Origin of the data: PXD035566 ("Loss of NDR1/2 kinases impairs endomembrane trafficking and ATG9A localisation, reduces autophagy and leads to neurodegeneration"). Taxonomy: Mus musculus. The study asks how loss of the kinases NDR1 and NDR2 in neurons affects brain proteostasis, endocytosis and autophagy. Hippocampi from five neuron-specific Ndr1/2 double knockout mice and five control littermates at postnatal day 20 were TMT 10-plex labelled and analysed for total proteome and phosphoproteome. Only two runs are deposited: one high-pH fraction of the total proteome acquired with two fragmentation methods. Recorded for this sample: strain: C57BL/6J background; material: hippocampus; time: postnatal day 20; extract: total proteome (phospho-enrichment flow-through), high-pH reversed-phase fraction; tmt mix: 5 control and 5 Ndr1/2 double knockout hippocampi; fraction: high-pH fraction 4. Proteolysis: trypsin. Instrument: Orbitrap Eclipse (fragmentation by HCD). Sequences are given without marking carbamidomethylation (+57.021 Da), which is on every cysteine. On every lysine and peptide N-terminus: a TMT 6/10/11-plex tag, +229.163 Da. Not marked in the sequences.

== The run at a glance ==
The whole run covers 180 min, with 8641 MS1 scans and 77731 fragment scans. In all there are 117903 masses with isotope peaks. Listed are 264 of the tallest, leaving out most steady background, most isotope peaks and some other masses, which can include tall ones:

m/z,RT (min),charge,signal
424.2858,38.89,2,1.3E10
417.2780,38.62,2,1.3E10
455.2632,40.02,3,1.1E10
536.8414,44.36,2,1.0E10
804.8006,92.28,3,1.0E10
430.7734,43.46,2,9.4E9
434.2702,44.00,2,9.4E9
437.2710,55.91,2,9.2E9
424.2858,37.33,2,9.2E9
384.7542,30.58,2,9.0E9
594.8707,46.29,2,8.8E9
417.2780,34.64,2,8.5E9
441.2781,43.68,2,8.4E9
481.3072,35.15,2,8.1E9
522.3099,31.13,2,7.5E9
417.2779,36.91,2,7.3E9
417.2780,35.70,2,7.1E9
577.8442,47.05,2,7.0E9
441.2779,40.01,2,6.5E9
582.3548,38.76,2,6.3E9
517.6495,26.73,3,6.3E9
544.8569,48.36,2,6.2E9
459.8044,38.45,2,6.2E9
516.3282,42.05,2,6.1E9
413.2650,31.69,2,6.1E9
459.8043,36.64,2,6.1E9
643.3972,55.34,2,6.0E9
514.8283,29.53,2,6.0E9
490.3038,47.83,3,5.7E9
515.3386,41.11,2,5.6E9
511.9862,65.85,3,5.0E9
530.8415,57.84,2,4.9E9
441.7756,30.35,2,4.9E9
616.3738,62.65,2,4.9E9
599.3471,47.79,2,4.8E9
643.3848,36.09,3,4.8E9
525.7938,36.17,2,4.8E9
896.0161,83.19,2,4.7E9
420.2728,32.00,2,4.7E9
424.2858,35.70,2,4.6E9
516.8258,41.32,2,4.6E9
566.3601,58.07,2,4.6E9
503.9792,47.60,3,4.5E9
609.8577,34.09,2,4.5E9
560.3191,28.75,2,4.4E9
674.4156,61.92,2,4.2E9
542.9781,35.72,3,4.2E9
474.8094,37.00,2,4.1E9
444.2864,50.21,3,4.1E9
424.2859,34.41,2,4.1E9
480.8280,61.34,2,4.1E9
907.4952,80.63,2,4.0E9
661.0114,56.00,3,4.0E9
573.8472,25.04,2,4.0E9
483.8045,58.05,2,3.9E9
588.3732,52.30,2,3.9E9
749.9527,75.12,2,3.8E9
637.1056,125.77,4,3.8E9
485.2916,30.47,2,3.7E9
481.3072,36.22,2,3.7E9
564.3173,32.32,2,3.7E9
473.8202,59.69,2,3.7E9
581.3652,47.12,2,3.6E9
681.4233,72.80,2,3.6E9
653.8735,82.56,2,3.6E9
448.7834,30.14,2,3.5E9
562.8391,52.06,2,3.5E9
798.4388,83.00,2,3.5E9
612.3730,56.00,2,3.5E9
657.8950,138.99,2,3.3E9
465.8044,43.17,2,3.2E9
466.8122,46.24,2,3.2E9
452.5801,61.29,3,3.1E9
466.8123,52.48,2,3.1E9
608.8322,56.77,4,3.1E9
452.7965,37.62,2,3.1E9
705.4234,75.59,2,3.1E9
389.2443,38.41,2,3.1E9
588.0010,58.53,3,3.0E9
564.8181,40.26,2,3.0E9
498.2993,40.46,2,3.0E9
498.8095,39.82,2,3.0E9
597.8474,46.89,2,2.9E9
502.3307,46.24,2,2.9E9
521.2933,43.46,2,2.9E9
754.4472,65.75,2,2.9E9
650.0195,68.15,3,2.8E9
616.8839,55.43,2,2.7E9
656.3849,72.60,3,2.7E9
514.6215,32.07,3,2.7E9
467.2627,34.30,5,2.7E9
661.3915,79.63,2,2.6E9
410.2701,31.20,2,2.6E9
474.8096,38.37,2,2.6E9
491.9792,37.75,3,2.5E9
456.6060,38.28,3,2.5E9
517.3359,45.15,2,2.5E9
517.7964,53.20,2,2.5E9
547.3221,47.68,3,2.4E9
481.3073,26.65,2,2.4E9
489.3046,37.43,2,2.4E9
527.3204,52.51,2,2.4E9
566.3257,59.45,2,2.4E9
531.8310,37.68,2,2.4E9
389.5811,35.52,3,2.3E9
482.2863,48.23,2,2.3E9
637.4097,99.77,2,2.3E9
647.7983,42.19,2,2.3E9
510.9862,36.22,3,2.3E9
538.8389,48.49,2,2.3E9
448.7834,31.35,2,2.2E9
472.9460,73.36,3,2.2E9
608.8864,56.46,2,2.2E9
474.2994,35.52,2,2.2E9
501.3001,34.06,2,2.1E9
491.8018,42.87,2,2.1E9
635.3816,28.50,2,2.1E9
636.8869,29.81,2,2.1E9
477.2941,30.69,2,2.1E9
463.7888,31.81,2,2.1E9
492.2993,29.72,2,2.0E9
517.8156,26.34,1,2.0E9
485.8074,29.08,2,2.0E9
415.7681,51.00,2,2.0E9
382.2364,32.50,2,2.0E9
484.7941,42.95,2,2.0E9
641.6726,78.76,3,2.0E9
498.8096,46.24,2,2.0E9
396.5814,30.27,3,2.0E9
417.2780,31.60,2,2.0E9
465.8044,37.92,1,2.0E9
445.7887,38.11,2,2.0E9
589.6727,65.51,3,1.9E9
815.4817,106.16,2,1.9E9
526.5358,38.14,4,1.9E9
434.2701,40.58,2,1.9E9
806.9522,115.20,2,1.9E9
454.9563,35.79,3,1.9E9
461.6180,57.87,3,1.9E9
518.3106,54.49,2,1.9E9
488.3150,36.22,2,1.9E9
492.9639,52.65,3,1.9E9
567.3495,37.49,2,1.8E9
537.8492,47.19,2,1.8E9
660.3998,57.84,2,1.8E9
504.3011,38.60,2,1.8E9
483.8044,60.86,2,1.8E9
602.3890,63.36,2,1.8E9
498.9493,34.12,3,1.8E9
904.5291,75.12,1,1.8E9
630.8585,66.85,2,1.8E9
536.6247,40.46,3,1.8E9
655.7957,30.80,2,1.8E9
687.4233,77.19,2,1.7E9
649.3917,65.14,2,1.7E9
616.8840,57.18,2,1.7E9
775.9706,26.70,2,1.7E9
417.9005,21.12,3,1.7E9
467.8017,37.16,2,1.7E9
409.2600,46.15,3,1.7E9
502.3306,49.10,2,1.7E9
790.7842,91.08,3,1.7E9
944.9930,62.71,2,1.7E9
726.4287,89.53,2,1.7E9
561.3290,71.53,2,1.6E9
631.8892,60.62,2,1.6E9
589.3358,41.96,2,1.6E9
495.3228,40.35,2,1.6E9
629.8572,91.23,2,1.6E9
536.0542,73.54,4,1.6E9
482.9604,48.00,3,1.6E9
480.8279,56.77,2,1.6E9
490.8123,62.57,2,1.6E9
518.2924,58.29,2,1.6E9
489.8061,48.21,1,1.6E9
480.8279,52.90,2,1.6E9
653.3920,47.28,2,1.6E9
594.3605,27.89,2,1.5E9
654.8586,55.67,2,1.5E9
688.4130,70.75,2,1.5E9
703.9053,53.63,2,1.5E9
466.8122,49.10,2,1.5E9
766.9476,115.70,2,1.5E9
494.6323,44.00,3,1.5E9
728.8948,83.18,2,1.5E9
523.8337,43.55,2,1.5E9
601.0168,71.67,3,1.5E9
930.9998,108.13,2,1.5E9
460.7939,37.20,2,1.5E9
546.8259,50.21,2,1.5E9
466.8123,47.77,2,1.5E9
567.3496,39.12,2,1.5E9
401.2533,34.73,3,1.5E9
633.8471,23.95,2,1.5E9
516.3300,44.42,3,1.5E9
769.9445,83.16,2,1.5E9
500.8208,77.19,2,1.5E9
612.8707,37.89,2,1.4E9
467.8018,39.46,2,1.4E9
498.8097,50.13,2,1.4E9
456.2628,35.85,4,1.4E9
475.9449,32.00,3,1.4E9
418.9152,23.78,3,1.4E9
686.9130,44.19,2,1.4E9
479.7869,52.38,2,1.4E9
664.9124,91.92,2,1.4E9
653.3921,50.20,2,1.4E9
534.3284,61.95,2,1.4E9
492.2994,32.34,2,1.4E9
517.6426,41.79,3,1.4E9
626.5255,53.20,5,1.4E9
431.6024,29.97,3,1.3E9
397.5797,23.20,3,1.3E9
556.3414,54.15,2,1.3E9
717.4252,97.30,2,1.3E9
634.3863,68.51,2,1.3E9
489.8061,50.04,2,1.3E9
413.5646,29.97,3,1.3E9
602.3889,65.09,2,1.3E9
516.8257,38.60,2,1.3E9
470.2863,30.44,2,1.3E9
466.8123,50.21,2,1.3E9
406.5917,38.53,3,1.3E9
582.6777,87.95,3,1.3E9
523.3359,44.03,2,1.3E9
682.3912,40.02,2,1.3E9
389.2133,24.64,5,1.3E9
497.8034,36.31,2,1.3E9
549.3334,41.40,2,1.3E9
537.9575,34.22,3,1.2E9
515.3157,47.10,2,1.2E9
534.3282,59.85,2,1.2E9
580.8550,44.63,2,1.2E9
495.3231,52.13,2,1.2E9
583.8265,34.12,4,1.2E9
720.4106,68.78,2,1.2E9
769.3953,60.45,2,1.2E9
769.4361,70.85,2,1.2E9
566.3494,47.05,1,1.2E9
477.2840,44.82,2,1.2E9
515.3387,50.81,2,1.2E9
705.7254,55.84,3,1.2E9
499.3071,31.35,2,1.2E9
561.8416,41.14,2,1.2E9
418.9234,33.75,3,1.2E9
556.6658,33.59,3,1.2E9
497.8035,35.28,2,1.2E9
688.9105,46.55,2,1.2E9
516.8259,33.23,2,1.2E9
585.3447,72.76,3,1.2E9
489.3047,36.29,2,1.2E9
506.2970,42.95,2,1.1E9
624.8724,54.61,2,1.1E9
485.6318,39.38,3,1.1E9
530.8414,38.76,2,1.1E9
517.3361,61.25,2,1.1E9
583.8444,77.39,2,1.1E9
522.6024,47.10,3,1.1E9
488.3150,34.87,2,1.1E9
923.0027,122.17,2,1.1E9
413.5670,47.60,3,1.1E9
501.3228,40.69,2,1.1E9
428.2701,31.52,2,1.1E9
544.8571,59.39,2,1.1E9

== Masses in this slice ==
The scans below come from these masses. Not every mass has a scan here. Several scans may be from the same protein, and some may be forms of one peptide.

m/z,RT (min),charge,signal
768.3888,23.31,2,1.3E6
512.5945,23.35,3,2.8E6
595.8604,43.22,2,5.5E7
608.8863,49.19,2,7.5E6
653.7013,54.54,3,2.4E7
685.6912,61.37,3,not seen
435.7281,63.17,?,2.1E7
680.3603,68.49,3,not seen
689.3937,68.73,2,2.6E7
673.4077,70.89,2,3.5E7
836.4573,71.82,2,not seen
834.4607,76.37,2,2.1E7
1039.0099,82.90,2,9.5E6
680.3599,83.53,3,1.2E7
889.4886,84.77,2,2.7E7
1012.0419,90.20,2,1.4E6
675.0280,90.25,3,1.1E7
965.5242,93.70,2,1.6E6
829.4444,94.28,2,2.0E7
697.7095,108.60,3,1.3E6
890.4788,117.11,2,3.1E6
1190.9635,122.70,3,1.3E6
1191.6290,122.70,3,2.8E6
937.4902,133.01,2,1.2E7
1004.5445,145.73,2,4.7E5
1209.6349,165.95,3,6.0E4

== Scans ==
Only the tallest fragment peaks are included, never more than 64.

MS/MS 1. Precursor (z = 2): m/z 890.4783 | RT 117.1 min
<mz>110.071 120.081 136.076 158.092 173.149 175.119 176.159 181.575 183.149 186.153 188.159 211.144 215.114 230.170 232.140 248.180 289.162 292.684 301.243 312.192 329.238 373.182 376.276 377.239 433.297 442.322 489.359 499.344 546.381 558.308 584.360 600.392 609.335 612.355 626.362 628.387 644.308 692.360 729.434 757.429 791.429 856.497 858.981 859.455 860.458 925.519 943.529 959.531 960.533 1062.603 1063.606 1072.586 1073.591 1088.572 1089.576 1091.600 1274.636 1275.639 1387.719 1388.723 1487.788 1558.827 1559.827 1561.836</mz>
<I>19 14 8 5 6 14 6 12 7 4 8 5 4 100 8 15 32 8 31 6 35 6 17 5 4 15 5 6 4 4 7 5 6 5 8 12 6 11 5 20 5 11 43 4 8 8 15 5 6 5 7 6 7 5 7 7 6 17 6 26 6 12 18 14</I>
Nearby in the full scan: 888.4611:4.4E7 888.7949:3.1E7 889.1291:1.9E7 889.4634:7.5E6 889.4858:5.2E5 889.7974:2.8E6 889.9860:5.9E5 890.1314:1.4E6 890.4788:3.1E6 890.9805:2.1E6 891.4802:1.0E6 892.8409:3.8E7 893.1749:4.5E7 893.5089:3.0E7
Proposed peptides:
- VLGEEVSFPLTM(+15.99)GR [very high]
Assigned peaks: 120.081 imm(F), 158.092 y1-NH3+, 175.119 y1+, 215.114 y2-NH3+, 230.170 cleaved tag, 232.140 y2+, 301.243 a1+, 312.192 internal PLT, 329.238 b1+, 442.322 b2+, 499.344 b3+, 600.392 a4+, 626.362 y6-CH4SO+, 628.387 b4+, 729.434 a5+, 757.429 b5+, 856.497 b6+, 860.458 y8-CH4SO+, 925.519 b7-H2O+, 943.529 b7+, 959.531 y9-CH4SO+, 1072.586 b8-H2O+, 1073.591 b8-H2O+ 13C, 1088.572 y10-CH4SO+, 1089.576 y10-CH4SO+ 13C, 1274.636 y12-CH4SO+, 1387.719 y13-CH4SO+

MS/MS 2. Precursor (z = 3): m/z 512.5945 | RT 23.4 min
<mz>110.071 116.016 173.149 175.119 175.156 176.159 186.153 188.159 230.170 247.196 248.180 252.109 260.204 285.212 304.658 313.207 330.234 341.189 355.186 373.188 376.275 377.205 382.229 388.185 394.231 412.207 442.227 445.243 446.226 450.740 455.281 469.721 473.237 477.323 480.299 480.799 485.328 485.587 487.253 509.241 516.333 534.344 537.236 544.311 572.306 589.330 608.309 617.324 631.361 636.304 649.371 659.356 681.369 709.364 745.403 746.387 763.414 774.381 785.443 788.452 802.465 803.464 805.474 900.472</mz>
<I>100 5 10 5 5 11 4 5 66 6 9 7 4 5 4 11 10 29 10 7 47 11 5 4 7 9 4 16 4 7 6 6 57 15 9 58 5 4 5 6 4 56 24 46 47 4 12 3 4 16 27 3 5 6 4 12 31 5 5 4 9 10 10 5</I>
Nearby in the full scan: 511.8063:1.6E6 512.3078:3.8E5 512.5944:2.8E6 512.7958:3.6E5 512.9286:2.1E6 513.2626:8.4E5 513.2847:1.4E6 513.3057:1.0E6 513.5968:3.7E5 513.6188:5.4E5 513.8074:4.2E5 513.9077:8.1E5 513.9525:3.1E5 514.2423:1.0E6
Proposed peptides:
- M(+15.99)CVHNDGTK [very high]
Assigned peaks: 110.071 imm(H), 230.170 cleaved tag, 252.109 internal HN, 376.275 y1+, 377.205 b1+, 442.227 y6-NH3++, 450.740 y6++, 473.237 b2-CH4SO+, 477.323 y2+, 509.241 a2+, 516.333 y3-H2O+, 534.344 y3+, 537.236 b2+, 572.306 b3-CH4SO+, 608.309 a3+, 631.361 y4-H2O+, 636.304 b3+, 649.371 y4+, 709.364 b4-CH4SO+, 745.403 y5-H2O+, 746.387 y5-NH3+, 763.414 y5+, 900.472 y6+

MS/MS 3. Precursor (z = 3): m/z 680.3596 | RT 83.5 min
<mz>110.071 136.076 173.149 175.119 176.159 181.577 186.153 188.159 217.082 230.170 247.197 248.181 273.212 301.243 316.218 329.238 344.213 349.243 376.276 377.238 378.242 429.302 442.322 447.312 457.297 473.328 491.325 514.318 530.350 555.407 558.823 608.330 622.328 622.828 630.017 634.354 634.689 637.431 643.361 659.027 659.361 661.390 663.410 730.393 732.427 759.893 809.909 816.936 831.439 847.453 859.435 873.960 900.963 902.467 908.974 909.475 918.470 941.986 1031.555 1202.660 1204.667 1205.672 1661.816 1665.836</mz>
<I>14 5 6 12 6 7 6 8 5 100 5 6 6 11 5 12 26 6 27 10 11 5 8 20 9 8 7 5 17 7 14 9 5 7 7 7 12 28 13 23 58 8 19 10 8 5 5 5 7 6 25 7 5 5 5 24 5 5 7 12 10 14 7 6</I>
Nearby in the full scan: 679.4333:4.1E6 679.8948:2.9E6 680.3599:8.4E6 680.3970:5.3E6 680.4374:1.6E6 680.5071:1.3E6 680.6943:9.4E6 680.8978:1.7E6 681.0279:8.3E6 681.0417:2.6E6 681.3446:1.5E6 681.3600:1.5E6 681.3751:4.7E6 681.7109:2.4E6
Proposed peptides:
- NLGESEIRDAMM(+15.99)AK [low]
- NLGESEIRDAM(+15.99)MAK [low]
Assigned peaks (first sequence): 230.170 cleaved tag, 316.218 a1+, 344.213 b1+, 376.276 y1+, 429.302 a2+, 447.312 y2+, 457.297 b2+, 514.318 b3+, 530.350 y3-CH4SO+, 622.328 b9++, 622.828 b9++ 13C, 643.361 b4+, 659.027 precursor-CH4SO+++, 661.390 y4-CH4SO+, 730.393 b5+, 732.427 y5-CH4SO+, 831.439 a6+, 847.453 y6-CH4SO+, 859.435 b6+

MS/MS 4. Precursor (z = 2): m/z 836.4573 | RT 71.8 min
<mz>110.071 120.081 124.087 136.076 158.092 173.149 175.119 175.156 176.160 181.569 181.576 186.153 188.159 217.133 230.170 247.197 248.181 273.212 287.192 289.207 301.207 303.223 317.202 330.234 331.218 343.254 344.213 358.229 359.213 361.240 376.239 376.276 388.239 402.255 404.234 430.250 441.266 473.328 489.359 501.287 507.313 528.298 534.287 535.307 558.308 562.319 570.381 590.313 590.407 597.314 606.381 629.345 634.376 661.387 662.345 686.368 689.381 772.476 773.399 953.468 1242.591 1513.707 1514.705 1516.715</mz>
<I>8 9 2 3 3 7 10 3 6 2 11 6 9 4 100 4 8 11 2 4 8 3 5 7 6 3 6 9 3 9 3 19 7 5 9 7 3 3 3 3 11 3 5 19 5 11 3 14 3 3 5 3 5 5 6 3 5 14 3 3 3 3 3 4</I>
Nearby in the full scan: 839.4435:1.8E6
Proposed peptides:
- NW(+3.99)QYQETIK [low]
Assigned peaks: 136.076 imm(Y), 230.170 cleaved tag, 344.213 b1+, 376.276 y1+, 489.359 y2+, 534.287 b2+, 590.407 y3+, 662.345 b3+, 953.468 b5+

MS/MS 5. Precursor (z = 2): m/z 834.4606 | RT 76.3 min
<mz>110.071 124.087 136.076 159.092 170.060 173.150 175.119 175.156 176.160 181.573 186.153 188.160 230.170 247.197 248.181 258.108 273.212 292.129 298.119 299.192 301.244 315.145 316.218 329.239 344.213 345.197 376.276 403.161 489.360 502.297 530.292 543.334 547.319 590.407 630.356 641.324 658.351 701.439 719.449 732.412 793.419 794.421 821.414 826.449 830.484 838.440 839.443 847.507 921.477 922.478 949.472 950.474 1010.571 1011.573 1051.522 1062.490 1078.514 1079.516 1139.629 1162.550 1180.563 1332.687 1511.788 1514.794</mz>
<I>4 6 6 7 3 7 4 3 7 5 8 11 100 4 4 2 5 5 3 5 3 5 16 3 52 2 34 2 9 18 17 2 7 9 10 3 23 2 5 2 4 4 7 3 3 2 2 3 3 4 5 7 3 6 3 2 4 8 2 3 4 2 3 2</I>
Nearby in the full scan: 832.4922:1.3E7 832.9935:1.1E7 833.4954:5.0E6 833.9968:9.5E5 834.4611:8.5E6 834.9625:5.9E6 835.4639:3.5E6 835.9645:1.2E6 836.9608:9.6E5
Proposed peptides:
- NWQYQETIK [very high]
Assigned peaks: 136.076 imm(Y), 159.092 imm(W), 230.170 cleaved tag, 258.108 internal QE, 292.129 internal QY, 315.145 internal WQ, 316.218 a1+, 344.213 b1+, 376.276 y1+, 489.360 y2+, 502.297 a2+, 530.292 b2+, 590.407 y3+, 630.356 a3+, 641.324 b3-NH3+, 658.351 b3+, 701.439 y4-H2O+, 719.449 y4+, 793.419 a4+, 821.414 b4+, 830.484 y5-NH3+, 847.507 y5+, 921.477 a5+, 949.472 b5+, 1010.571 y6+, 1078.514 b6+

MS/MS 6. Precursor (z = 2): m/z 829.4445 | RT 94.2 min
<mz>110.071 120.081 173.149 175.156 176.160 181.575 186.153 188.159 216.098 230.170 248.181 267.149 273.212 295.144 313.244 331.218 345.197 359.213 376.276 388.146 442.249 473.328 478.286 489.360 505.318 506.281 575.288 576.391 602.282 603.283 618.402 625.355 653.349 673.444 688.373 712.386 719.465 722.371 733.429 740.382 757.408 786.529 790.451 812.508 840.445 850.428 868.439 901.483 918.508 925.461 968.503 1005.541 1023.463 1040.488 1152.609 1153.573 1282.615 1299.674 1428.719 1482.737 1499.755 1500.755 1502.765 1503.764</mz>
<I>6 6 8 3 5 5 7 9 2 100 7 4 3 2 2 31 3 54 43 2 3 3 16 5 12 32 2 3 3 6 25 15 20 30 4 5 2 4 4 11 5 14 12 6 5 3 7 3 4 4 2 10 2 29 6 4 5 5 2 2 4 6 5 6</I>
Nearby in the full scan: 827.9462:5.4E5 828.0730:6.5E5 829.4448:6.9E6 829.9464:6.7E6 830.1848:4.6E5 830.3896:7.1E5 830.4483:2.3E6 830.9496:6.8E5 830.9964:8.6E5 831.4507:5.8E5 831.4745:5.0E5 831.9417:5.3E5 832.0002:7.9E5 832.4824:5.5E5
Proposed peptides:
- EFFSQGDLEK [very high]
Assigned peaks: 120.081 imm(F), 216.098 internal SQ, 230.170 cleaved tag, 267.149 internal FF-CO, 295.144 internal FF, 331.218 a1+, 359.213 b1+, 376.276 y1+, 388.146 internal SQGD, 478.286 a2+, 505.318 y2+, 506.281 b2+, 618.402 y3+, 625.355 a3+, 653.349 b3+, 712.386 a4+, 722.371 b4-H2O+, 733.429 y4+, 740.382 b4+, 790.451 y5+, 840.445 a5+, 850.428 b5-H2O+, 868.439 b5+, 901.483 y6-NH3+, 918.508 y6+, 925.461 b6+, 1005.541 y7+, 1023.463 b7-NH3+, 1040.488 b7+, 1152.609 y8+, 1153.573 b8+, 1282.615 b9+, 1299.674 y9+

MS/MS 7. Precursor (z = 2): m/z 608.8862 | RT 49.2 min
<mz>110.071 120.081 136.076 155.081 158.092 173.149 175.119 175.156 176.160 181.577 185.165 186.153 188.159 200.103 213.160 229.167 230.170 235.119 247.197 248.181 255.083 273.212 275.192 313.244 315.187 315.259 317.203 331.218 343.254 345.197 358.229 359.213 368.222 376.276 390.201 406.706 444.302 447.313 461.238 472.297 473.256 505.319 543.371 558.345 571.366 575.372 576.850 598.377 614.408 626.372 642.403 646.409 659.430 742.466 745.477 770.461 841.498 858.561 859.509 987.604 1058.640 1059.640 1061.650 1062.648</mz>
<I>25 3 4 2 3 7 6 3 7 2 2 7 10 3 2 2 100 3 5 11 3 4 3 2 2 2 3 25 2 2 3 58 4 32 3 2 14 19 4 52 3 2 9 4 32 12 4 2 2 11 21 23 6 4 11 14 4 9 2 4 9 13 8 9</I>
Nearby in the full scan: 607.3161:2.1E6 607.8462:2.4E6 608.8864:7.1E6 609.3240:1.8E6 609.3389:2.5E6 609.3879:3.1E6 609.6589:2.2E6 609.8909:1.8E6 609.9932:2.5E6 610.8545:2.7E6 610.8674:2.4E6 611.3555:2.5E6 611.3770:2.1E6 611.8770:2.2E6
Proposed peptides:
- ELVAQAK [very high]
Assigned peaks: 185.165 internal LV-CO, 200.103 internal AQ, 213.160 internal LV, 230.170 cleaved tag, 331.218 a1+, 359.213 b1+, 376.276 y1+, 444.302 a2+, 447.313 y2+, 472.297 b2+, 543.371 a3+, 558.345 y3-NH3+, 571.366 b3+, 575.372 y3+, 614.408 a4+, 642.403 b4+, 646.409 y4+, 742.466 a5+, 745.477 y5+, 770.461 b5+, 841.498 b6+, 858.561 y6+

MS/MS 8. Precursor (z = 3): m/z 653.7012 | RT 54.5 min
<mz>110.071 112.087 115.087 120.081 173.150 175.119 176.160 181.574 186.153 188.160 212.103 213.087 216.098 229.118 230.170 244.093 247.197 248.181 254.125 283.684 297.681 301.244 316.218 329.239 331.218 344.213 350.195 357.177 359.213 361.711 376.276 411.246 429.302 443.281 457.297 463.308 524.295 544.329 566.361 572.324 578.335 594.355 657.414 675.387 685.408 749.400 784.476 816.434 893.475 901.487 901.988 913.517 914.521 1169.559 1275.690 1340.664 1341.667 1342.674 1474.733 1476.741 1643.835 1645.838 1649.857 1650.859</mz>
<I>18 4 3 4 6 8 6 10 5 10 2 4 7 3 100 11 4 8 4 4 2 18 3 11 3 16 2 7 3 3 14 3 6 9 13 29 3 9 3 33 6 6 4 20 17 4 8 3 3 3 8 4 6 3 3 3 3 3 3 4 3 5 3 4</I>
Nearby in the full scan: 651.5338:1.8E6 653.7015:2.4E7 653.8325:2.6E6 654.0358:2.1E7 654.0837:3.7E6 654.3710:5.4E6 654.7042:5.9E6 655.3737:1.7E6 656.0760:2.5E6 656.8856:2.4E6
Proposed peptides:
- VNEIVETNRPDSK [very high]
Assigned peaks: 112.087 imm(R-NH3), 230.170 cleaved tag, 301.244 a1+, 329.239 b1+, 357.177 internal NEI, 376.276 y1+, 443.281 b2+, 463.308 y2+, 544.329 a3+, 572.324 b3+, 578.335 y3+, 657.414 a4+, 675.387 y4+, 685.408 b4+, 784.476 b5+, 913.517 b6+

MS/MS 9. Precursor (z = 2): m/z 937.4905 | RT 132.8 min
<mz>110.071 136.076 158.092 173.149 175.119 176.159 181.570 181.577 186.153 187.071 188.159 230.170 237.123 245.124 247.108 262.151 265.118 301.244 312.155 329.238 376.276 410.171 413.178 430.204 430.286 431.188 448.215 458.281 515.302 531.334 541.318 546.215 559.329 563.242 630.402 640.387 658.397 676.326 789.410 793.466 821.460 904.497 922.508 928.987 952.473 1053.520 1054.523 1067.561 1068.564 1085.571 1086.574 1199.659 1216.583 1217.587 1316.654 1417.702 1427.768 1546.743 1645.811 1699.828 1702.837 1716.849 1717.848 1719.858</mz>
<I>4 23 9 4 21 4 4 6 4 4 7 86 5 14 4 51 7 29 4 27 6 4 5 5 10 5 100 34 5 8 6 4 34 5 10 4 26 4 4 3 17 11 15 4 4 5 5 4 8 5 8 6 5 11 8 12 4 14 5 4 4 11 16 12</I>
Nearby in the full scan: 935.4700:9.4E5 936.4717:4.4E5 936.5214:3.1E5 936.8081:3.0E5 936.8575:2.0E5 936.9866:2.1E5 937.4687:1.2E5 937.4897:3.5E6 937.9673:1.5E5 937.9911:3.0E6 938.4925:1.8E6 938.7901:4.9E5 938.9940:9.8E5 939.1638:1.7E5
Proposed peptides:
- VETVYTYLLDGESR [very high]
Assigned peaks: 136.076 imm(Y), 158.092 y1-NH3+, 175.119 y1+, 187.071 internal GE, 230.170 cleaved tag, 237.123 internal YT-CO, 245.124 y2-NH3+, 247.108 internal YT-H2O, 262.151 y2+, 265.118 internal YT, 301.244 a1+, 329.238 b1+, 430.204 y4-H2O+, 430.286 a2+, 431.188 y4-NH3+, 448.215 y4+, 458.281 b2+, 531.334 a3+, 541.318 b3-H2O+, 546.215 y5-NH3+, 559.329 b3+, 563.242 y5+, 630.402 a4+, 640.387 b4-H2O+, 658.397 b4+, 676.326 y6+, 789.410 y7+, 793.466 a5+, 821.460 b5+, 904.497 b6-H2O+, 922.508 b6+, 952.473 y8+, 1053.520 y9+, 1054.523 y9+ 13C, 1067.561 b7-H2O+, 1085.571 b7+, 1216.583 y10+

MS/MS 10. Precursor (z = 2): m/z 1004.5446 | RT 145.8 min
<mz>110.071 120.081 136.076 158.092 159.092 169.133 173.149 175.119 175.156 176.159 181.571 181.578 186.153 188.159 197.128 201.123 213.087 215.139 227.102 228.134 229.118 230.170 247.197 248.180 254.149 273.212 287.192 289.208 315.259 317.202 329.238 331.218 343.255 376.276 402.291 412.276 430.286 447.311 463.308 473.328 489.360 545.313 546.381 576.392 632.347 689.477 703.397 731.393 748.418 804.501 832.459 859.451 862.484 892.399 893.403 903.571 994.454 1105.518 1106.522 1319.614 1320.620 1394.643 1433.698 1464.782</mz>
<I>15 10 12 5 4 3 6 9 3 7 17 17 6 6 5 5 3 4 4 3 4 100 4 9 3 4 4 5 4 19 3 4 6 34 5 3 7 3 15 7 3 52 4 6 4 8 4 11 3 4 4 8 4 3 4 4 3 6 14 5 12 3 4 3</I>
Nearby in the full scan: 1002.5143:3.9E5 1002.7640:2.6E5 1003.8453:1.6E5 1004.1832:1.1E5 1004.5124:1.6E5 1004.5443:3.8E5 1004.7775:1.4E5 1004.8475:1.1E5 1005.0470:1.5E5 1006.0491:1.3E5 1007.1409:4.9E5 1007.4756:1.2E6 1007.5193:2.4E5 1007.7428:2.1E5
Proposed peptides:
- SLDWQMDVDLLSK [very high]
Assigned peaks: 159.092 imm(W), 230.170 cleaved tag, 289.208 a1+, 317.202 b1+, 376.276 y1+, 402.291 a2+, 412.276 b2-H2O+, 430.286 b2+, 463.308 y2+, 545.313 b3+, 576.392 y3+, 689.477 y4+, 703.397 a4+, 731.393 b4+, 804.501 y5+, 859.451 b5+, 903.571 y6+, 1105.518 b7+, 1319.614 b9+

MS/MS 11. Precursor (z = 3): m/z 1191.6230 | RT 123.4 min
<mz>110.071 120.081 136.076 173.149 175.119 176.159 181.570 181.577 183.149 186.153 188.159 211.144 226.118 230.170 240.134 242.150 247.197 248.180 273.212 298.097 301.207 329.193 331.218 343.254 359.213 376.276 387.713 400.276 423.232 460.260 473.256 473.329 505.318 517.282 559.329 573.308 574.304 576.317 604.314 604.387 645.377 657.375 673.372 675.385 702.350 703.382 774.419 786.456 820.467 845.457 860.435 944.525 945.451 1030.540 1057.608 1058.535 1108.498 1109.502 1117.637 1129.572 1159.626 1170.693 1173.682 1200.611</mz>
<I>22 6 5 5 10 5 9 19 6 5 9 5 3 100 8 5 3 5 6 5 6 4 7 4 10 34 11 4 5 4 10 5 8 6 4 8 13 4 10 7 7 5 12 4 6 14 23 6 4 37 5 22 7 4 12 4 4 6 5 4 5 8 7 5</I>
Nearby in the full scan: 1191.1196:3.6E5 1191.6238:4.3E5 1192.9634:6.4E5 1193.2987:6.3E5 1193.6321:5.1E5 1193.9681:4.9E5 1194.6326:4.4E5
Proposed peptides:
- ETGSVAAVILVHCGQ(+0.98)LSDSEEQSLQVVEK with an M+1 precursor [very low]
- ETGSVAAVILVHCGQLSDSEEQSLQ(+0.98)VVEK with an M+1 precursor [very low]
- ETGSVAAVILVHCGQLSDSEEQ(+0.98)SLQVVEK with an M+1 precursor [very low]
Assigned peaks (first sequence): 110.071 imm(H), 230.170 cleaved tag, 242.150 internal VAA, 331.218 a1+, 359.213 b1+, 376.276 y1+, 460.260 b2+, 505.318 y2+, 517.282 b3+, 576.317 a4+, 604.314 b4+, 604.387 y3+, 675.385 a5+, 703.382 b5+, 774.419 b6+, 845.457 b7+, 944.525 b8+, 1057.608 b9+, 1170.693 b10+

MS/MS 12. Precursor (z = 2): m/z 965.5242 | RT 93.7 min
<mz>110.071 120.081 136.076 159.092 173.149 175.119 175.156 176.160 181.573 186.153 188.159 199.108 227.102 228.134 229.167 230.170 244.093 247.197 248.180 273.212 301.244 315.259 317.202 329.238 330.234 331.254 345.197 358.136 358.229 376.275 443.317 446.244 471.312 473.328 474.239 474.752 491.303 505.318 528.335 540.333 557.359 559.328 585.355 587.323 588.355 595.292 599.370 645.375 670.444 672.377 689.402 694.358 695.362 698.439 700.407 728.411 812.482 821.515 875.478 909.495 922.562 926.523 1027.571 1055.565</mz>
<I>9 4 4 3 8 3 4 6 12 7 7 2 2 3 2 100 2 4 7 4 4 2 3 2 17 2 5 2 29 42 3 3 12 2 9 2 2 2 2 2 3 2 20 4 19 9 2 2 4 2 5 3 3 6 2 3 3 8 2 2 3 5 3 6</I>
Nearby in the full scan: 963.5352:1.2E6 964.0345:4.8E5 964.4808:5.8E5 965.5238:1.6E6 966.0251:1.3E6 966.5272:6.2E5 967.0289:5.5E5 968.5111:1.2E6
Proposed peptides:
- QLNLNNEWTPDK [very high]
Assigned peaks: 159.092 imm(W), 230.170 cleaved tag, 330.234 a1+, 358.136 internal NNE, 358.229 b1+, 376.275 y1+, 443.317 a2+, 471.312 b2+, 491.303 y2+, 557.359 a3+, 585.355 b3+, 588.355 y3+, 670.444 a4+, 672.377 y4-NH3+, 689.402 y4+, 698.439 b4+, 812.482 b5+, 875.478 y5+, 909.495 b6-NH3+, 926.523 b6+, 1027.571 a7+, 1055.565 b7+

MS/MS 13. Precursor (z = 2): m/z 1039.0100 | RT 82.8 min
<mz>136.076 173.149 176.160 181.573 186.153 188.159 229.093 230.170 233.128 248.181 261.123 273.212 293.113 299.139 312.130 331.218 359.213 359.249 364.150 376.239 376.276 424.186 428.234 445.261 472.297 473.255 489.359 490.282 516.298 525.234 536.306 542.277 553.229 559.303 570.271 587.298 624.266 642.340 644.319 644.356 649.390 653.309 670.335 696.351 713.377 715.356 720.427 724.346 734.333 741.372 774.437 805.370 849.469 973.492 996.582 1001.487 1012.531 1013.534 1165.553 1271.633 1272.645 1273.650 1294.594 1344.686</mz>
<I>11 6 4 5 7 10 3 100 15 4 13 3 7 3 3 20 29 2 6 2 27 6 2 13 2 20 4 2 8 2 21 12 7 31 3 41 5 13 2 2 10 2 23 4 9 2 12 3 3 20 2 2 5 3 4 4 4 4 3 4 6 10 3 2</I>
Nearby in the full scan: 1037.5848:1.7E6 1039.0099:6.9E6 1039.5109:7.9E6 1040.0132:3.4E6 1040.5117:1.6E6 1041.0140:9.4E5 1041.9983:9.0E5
Proposed peptides:
- ENNM(+15.99)APYYEALCK [very high]
Assigned peaks: 136.076 imm(Y), 229.093 internal NN, 230.170 cleaved tag, 233.128 internal PY-CO, 261.123 internal PY, 293.113 internal YE, 331.218 a1+, 359.213 b1+, 359.249 y1-NH3+, 364.150 internal YEA, 376.276 y1+, 424.186 internal PYY, 445.261 a2+, 473.255 b2+, 536.306 y2+, 553.229 internal PYYE, 559.303 a3+, 570.271 b3-NH3+, 587.298 b3+, 624.266 internal PYYEA, 649.390 y3+, 670.335 b4-CH4SO+, 720.427 y4+, 734.333 b4+, 741.372 b5-CH4SO+, 805.370 b5+, 849.469 y5+, 1001.487 b7-CH4SO+, 1012.531 y6+, 1013.534 y6+ 13C, 1272.645 y8+

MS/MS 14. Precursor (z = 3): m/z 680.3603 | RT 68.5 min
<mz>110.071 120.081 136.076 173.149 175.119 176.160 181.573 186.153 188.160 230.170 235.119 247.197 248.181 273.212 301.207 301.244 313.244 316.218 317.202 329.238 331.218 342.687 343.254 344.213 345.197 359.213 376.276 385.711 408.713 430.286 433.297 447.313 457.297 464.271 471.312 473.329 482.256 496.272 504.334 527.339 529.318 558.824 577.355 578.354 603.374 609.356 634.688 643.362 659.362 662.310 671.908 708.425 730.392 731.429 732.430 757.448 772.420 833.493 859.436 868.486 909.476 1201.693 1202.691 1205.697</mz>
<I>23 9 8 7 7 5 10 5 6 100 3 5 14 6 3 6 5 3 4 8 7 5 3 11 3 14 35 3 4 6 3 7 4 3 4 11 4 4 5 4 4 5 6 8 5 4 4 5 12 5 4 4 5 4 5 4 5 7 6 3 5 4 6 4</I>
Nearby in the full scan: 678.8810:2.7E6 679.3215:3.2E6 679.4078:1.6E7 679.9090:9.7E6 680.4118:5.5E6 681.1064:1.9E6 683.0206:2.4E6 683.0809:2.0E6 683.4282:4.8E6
Proposed peptides:
- NLGESEIRDAM(+15.99)MAK [high]
Assigned peaks: 230.170 cleaved tag, 316.218 a1+, 344.213 b1+, 376.276 y1+, 430.286 y2-NH3+, 447.313 y2+, 457.297 b2+, 578.354 y3+, 643.362 b4+, 730.392 b5+, 732.430 y5-CH4SO+, 859.436 b6+

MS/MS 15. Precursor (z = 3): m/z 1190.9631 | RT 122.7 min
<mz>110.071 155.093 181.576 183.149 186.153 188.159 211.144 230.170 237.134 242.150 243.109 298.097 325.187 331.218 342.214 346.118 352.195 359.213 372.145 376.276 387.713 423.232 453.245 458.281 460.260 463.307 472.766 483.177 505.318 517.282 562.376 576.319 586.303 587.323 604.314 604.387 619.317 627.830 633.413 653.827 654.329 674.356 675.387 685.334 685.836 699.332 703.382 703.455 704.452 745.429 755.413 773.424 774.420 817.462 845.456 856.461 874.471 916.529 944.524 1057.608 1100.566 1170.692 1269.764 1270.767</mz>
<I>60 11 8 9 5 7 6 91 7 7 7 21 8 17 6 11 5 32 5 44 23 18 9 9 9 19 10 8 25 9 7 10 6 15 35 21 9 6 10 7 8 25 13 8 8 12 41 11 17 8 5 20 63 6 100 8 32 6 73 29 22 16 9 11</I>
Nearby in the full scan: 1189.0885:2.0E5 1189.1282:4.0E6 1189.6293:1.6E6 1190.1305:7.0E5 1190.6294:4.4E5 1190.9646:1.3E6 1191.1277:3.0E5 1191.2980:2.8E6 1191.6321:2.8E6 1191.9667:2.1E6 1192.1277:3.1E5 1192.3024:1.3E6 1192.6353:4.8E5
Proposed peptides:
- ETGSVAAVILVHCGQLSDSEEQSLQVVEK [very high]
Assigned peaks: 110.071 imm(H), 230.170 cleaved tag, 237.134 internal VH, 242.150 internal QL, 298.097 internal HC, 331.218 a1+, 346.118 internal CGQ, 359.213 b1+, 376.276 y1+, 460.260 b2+, 483.177 internal HCGQ, 505.318 y2+, 517.282 b3+, 576.319 a4+, 586.303 b4-H2O+, 604.314 b4+, 604.387 y3+, 675.387 a5+, 703.382 b5+, 703.455 y4+, 774.420 b6+, 817.462 a7+, 845.456 b7+, 916.529 a8+, 944.524 b8+, 1057.608 b9+, 1170.692 b10+, 1269.764 b11+, 1270.767 b11+ 13C

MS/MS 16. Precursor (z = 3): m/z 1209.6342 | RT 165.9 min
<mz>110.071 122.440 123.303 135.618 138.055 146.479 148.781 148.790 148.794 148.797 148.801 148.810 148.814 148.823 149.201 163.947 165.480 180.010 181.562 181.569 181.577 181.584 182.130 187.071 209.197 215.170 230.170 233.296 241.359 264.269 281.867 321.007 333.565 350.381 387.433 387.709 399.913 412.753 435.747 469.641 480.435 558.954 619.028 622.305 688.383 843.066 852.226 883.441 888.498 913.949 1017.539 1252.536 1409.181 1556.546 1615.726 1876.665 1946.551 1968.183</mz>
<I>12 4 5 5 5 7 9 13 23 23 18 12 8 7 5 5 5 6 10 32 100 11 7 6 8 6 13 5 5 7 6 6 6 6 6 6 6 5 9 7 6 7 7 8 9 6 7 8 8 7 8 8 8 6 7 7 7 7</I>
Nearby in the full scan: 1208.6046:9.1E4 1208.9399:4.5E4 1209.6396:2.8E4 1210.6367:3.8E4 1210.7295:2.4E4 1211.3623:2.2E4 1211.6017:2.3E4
Proposed peptides: no reliable match

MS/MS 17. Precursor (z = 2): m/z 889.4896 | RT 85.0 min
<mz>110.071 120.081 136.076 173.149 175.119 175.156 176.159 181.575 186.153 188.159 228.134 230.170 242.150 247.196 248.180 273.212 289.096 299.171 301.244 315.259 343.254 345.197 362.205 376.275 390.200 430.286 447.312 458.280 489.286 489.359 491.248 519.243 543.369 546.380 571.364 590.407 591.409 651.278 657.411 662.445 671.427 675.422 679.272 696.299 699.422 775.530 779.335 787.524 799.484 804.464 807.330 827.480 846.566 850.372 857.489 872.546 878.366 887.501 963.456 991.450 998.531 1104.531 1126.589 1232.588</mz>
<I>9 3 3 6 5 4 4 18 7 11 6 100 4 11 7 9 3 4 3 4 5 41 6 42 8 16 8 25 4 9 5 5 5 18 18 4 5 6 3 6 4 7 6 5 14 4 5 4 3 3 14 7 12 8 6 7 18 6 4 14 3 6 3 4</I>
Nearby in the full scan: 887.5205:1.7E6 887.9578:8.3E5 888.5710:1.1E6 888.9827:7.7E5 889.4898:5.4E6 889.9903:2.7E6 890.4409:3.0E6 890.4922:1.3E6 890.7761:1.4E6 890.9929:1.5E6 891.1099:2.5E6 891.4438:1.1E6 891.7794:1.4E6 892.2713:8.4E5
Proposed peptides:
- CECQALLQVAK [very high]
Assigned peaks: 230.170 cleaved tag, 299.171 internal QVA, 362.205 a1+, 376.275 y1+, 390.200 b1+, 430.286 y2-NH3+, 447.312 y2+, 491.248 a2+, 519.243 b2+, 546.380 y3+, 651.278 a3+, 657.411 y4-NH3+, 679.272 b3+, 779.335 a4+, 787.524 y5+, 807.330 b4+, 850.372 a5+, 878.366 b5+, 963.456 a6+, 991.450 b6+, 1104.531 b7+, 1232.588 b8+

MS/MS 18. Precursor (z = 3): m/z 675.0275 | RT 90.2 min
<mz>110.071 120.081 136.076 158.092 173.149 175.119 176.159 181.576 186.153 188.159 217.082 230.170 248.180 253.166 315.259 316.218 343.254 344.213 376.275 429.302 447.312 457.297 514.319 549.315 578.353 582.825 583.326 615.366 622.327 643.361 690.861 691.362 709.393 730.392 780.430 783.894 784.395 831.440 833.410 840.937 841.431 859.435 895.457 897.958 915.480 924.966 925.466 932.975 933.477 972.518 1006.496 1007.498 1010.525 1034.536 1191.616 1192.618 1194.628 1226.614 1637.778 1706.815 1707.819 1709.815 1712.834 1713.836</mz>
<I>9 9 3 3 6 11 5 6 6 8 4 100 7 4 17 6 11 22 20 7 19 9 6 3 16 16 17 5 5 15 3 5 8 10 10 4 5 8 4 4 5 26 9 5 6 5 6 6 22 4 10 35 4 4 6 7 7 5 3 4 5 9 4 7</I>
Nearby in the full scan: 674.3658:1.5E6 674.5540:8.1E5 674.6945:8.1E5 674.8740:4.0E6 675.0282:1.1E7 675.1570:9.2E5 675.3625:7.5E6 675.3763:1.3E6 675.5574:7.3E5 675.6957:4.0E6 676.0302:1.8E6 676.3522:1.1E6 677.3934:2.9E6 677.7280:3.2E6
Compared with scan 14, the neutral mass is about 16.00 Da lighter. Recurring here: that scan's b1+, b2+, b4+, b5+, b6+, y1+, y2+ and y3+.
Proposed peptides:
- NLGESEIRDAMMAK [very high]
Assigned peaks: 230.170 cleaved tag, 316.218 a1+, 344.213 b1+, 376.275 y1+, 429.302 a2+, 447.312 y2+, 457.297 b2+, 514.319 b3+, 578.353 y3+, 582.825 y8++, 583.326 y8++ 13C, 615.366 a4+, 622.327 b9++, 643.361 b4+, 690.861 y10++, 691.362 y10++ 13C, 709.393 y4+, 730.392 b5+, 780.430 y5+, 783.894 y12++, 784.395 y12++ 13C, 831.440 a6+, 841.431 b6-H2O+, 859.435 b6+, 895.457 y6+, 972.518 b7+, 1034.536 y7-NH3+, 1226.614 b9-NH3+

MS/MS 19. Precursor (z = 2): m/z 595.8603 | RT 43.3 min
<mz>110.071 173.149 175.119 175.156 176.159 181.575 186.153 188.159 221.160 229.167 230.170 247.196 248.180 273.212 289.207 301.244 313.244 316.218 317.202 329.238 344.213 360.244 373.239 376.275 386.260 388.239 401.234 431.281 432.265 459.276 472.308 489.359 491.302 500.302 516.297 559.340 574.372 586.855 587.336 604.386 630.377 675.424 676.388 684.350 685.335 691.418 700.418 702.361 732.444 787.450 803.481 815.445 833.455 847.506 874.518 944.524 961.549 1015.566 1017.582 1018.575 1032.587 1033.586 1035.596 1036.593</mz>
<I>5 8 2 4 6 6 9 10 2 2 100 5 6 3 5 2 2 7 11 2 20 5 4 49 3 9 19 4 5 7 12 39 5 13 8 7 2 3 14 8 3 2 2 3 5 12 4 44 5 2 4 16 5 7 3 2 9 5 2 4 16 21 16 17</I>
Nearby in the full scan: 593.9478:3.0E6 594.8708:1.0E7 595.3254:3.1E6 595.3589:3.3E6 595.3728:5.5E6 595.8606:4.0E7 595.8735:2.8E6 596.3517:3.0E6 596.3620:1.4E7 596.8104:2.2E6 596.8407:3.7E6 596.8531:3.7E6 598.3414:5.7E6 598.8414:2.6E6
Proposed peptides:
- SAAGALDK [very high]
Assigned peaks: 230.170 cleaved tag, 289.207 a1+, 317.202 b1+, 360.244 a2+, 376.275 y1+, 388.239 b2+, 431.281 a3+, 459.276 b3+, 491.302 y2+, 516.297 b4+, 559.340 a5+, 586.855 precursor-H2O++, 587.336 b5+, 604.386 y3+, 675.424 y4+, 700.418 b6+, 732.444 y5+, 787.450 a7+, 803.481 y6+, 815.445 b7+, 874.518 y7+
Likely interfering peptide: NGVSDIK, 2+, precursor 595.86. Ions: 401.234 b2+, 489.359 y2+, 500.302 b3+, 691.418 y4+, 702.361 b5+, 847.506 y6+

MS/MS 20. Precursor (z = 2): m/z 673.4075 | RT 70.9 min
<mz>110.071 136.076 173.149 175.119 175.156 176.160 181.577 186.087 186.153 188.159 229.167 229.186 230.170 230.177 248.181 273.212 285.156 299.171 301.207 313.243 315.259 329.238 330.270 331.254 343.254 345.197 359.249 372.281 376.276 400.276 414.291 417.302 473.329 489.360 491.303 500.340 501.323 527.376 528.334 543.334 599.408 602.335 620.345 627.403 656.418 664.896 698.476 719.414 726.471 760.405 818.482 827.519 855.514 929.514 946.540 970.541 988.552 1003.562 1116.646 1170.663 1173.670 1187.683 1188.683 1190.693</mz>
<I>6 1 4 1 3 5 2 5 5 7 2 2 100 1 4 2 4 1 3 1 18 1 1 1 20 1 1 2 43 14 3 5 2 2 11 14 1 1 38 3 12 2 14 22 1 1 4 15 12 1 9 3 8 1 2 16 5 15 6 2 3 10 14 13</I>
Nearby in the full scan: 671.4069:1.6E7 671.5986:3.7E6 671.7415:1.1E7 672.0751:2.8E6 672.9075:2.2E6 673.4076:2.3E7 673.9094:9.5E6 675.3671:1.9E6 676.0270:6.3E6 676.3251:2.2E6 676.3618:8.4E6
Proposed peptides:
- LGQVVEDK [very high]
Assigned peaks: 186.087 internal GQ, 230.170 cleaved tag, 285.156 internal GQV, 315.259 a1+, 343.254 b1+, 359.249 y1-NH3+, 372.281 a2+, 376.276 y1+, 400.276 b2+, 491.303 y2+, 500.340 a3+, 528.334 b3+, 599.408 a4+, 602.335 y3-H2O+, 620.345 y3+, 627.403 b4+, 664.896 precursor-NH3++, 698.476 a5+, 719.414 y4+, 726.471 b5+, 818.482 y5+, 827.519 a6+, 855.514 b6+, 929.514 y6-NH3+, 946.540 y6+, 970.541 b7+, 1003.562 y7+

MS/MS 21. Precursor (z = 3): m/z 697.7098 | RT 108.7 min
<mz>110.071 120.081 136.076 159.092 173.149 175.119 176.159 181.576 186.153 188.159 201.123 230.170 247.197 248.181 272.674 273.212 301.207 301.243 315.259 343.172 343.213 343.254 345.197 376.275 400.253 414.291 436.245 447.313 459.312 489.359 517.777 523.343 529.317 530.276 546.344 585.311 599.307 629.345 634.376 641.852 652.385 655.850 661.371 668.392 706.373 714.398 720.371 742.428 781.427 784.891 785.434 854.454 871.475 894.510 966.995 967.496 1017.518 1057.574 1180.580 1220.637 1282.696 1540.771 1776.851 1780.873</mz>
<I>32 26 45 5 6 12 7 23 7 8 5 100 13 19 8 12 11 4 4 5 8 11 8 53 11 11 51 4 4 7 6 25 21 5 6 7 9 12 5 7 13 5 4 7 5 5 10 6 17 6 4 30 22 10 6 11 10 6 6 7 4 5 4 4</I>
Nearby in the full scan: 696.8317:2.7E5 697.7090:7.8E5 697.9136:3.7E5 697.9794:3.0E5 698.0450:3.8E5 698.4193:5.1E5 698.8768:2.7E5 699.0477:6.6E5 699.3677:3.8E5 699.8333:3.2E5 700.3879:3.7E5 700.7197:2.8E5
Proposed peptides:
- AIDRADYYLEEFK [very high]
Assigned peaks: 120.081 imm(F), 136.076 imm(Y), 230.170 cleaved tag, 273.212 a1+, 301.207 b1+, 343.172 internal DRA, 343.213 b4++, 376.275 y1+, 414.291 b2+, 436.245 b6++, 517.777 b7++, 523.343 y2+, 529.317 b3+, 599.307 b8++, 634.376 y3-H2O+, 652.385 y3+, 655.850 b9++, 668.392 b4-NH3+, 720.371 b10++, 781.427 y4+, 784.891 b11++, 854.454 b6-NH3+, 871.475 b6+, 894.510 y5+, 1017.518 b7-NH3+, 1057.574 y6+, 1180.580 b8-NH3+, 1220.637 y7+

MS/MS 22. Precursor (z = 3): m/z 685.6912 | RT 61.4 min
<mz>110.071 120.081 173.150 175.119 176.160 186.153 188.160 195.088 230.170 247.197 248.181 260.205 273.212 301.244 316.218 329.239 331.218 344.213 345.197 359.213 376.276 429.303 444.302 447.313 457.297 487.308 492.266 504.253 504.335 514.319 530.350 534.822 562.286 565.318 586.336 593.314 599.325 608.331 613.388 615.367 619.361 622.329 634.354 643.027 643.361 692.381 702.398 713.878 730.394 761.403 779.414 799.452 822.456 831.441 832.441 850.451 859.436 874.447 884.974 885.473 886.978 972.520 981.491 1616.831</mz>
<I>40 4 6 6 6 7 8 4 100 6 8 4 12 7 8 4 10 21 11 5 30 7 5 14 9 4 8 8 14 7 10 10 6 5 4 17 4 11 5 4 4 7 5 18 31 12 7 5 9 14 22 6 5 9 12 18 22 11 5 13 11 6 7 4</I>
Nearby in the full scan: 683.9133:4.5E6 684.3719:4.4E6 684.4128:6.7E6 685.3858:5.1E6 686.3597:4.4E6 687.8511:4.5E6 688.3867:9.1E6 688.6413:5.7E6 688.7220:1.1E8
Compared with scan 14, the neutral mass is about 15.99 Da heavier. The peaks in common include that scan's b1+, b2+, b4+, b5+, b6+, y1+ and y2+.
Proposed peptides:
- NLGESEIRDAM(+15.99)M(+15.99)AK [very high]
Assigned peaks: 230.170 cleaved tag, 316.218 a1+, 344.213 b1+, 376.276 y1+, 429.303 a2+, 447.313 y2+, 457.297 b2+, 514.319 b3+, 530.350 y3-CH4SO+, 615.367 a4+, 622.329 b9++, 643.361 b4+, 702.398 a5+, 730.394 b5+, 831.441 a6+, 859.436 b6+, 972.520 b7+

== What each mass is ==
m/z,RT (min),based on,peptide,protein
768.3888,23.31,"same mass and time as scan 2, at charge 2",M(+15.99)CVHNDGTK,Lrrc8c
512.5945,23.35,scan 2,M(+15.99)CVHNDGTK,Lrrc8c
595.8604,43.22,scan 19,SAAGALDK,Lrrc8c
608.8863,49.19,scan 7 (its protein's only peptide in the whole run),ELVAQAK,Bok (rests on one peptide)
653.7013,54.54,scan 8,VNEIVETNRPDSK,Psmd6
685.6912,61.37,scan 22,NLGESEIRDAM(+15.99)M(+15.99)AK,Psmd6
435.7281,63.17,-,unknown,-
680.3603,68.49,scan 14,NLGESEIRDAM(+15.99)MAK,Psmd6
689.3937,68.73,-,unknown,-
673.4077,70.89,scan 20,LGQVVEDK,Pde2a
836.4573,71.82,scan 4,NW(+3.99)QYQETIK (only a guess),"Psmd6, if the peptide is right"
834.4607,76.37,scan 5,NWQYQETIK,Psmd6
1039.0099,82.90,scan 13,ENNM(+15.99)APYYEALCK,Psmd6
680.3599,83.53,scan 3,NLGESEIRDAMM(+15.99)AK (site uncertain),Psmd6
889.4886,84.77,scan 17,CECQALLQVAK,Pde2a
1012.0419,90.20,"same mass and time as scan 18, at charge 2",NLGESEIRDAMMAK,Psmd6
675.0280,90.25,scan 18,NLGESEIRDAMMAK,Psmd6
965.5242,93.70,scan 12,QLNLNNEWTPDK,Lrrc8c
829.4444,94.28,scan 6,EFFSQGDLEK,Pde2a
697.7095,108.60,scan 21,AIDRADYYLEEFK,Pcmtd2
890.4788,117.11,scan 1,VLGEEVSFPLTM(+15.99)GR,Pde2a
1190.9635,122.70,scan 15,ETGSVAAVILVHCGQLSDSEEQSLQVVEK,Pde2a
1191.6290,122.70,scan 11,ETGSVAAVILVHCGQ(+0.98)LSDSEEQSLQVVEK with an M+1 precursor (uncertain),Pde2a
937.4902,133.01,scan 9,VETVYTYLLDGESR,Pde2a
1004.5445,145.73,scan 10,SLDWQMDVDLLSK,Psmd6
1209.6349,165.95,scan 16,unknown,-

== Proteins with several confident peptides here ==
- Scans 1, 6, 9, 11, 15, 17 and 20: 6 peptides of cGMP-dependent 3',5'-cyclic phosphodiesterase (Pde2a, Q922S4). These scans cover residues 76-89, 152-180, 277-298, 390-400 and 828-837 of its 939 residues.
- Scans 2, 12 and 19: 3 peptides of Volume-regulated anion channel subunit LRRC8C (Lrrc8c, Q8R502). These scans cover residues 225-232, 402-413 and 570-578 of its 803 residues.
- Scans 3, 5, 8, 10, 13, 14, 18 and 22: 5 peptides of 26S proteasome non-ATPase regulatory subunit 6 (Psmd6, Q99JI4). These scans cover residues 47-72, 94-107 and 350-371 of its 389 residues. Scan 4 may belong here too.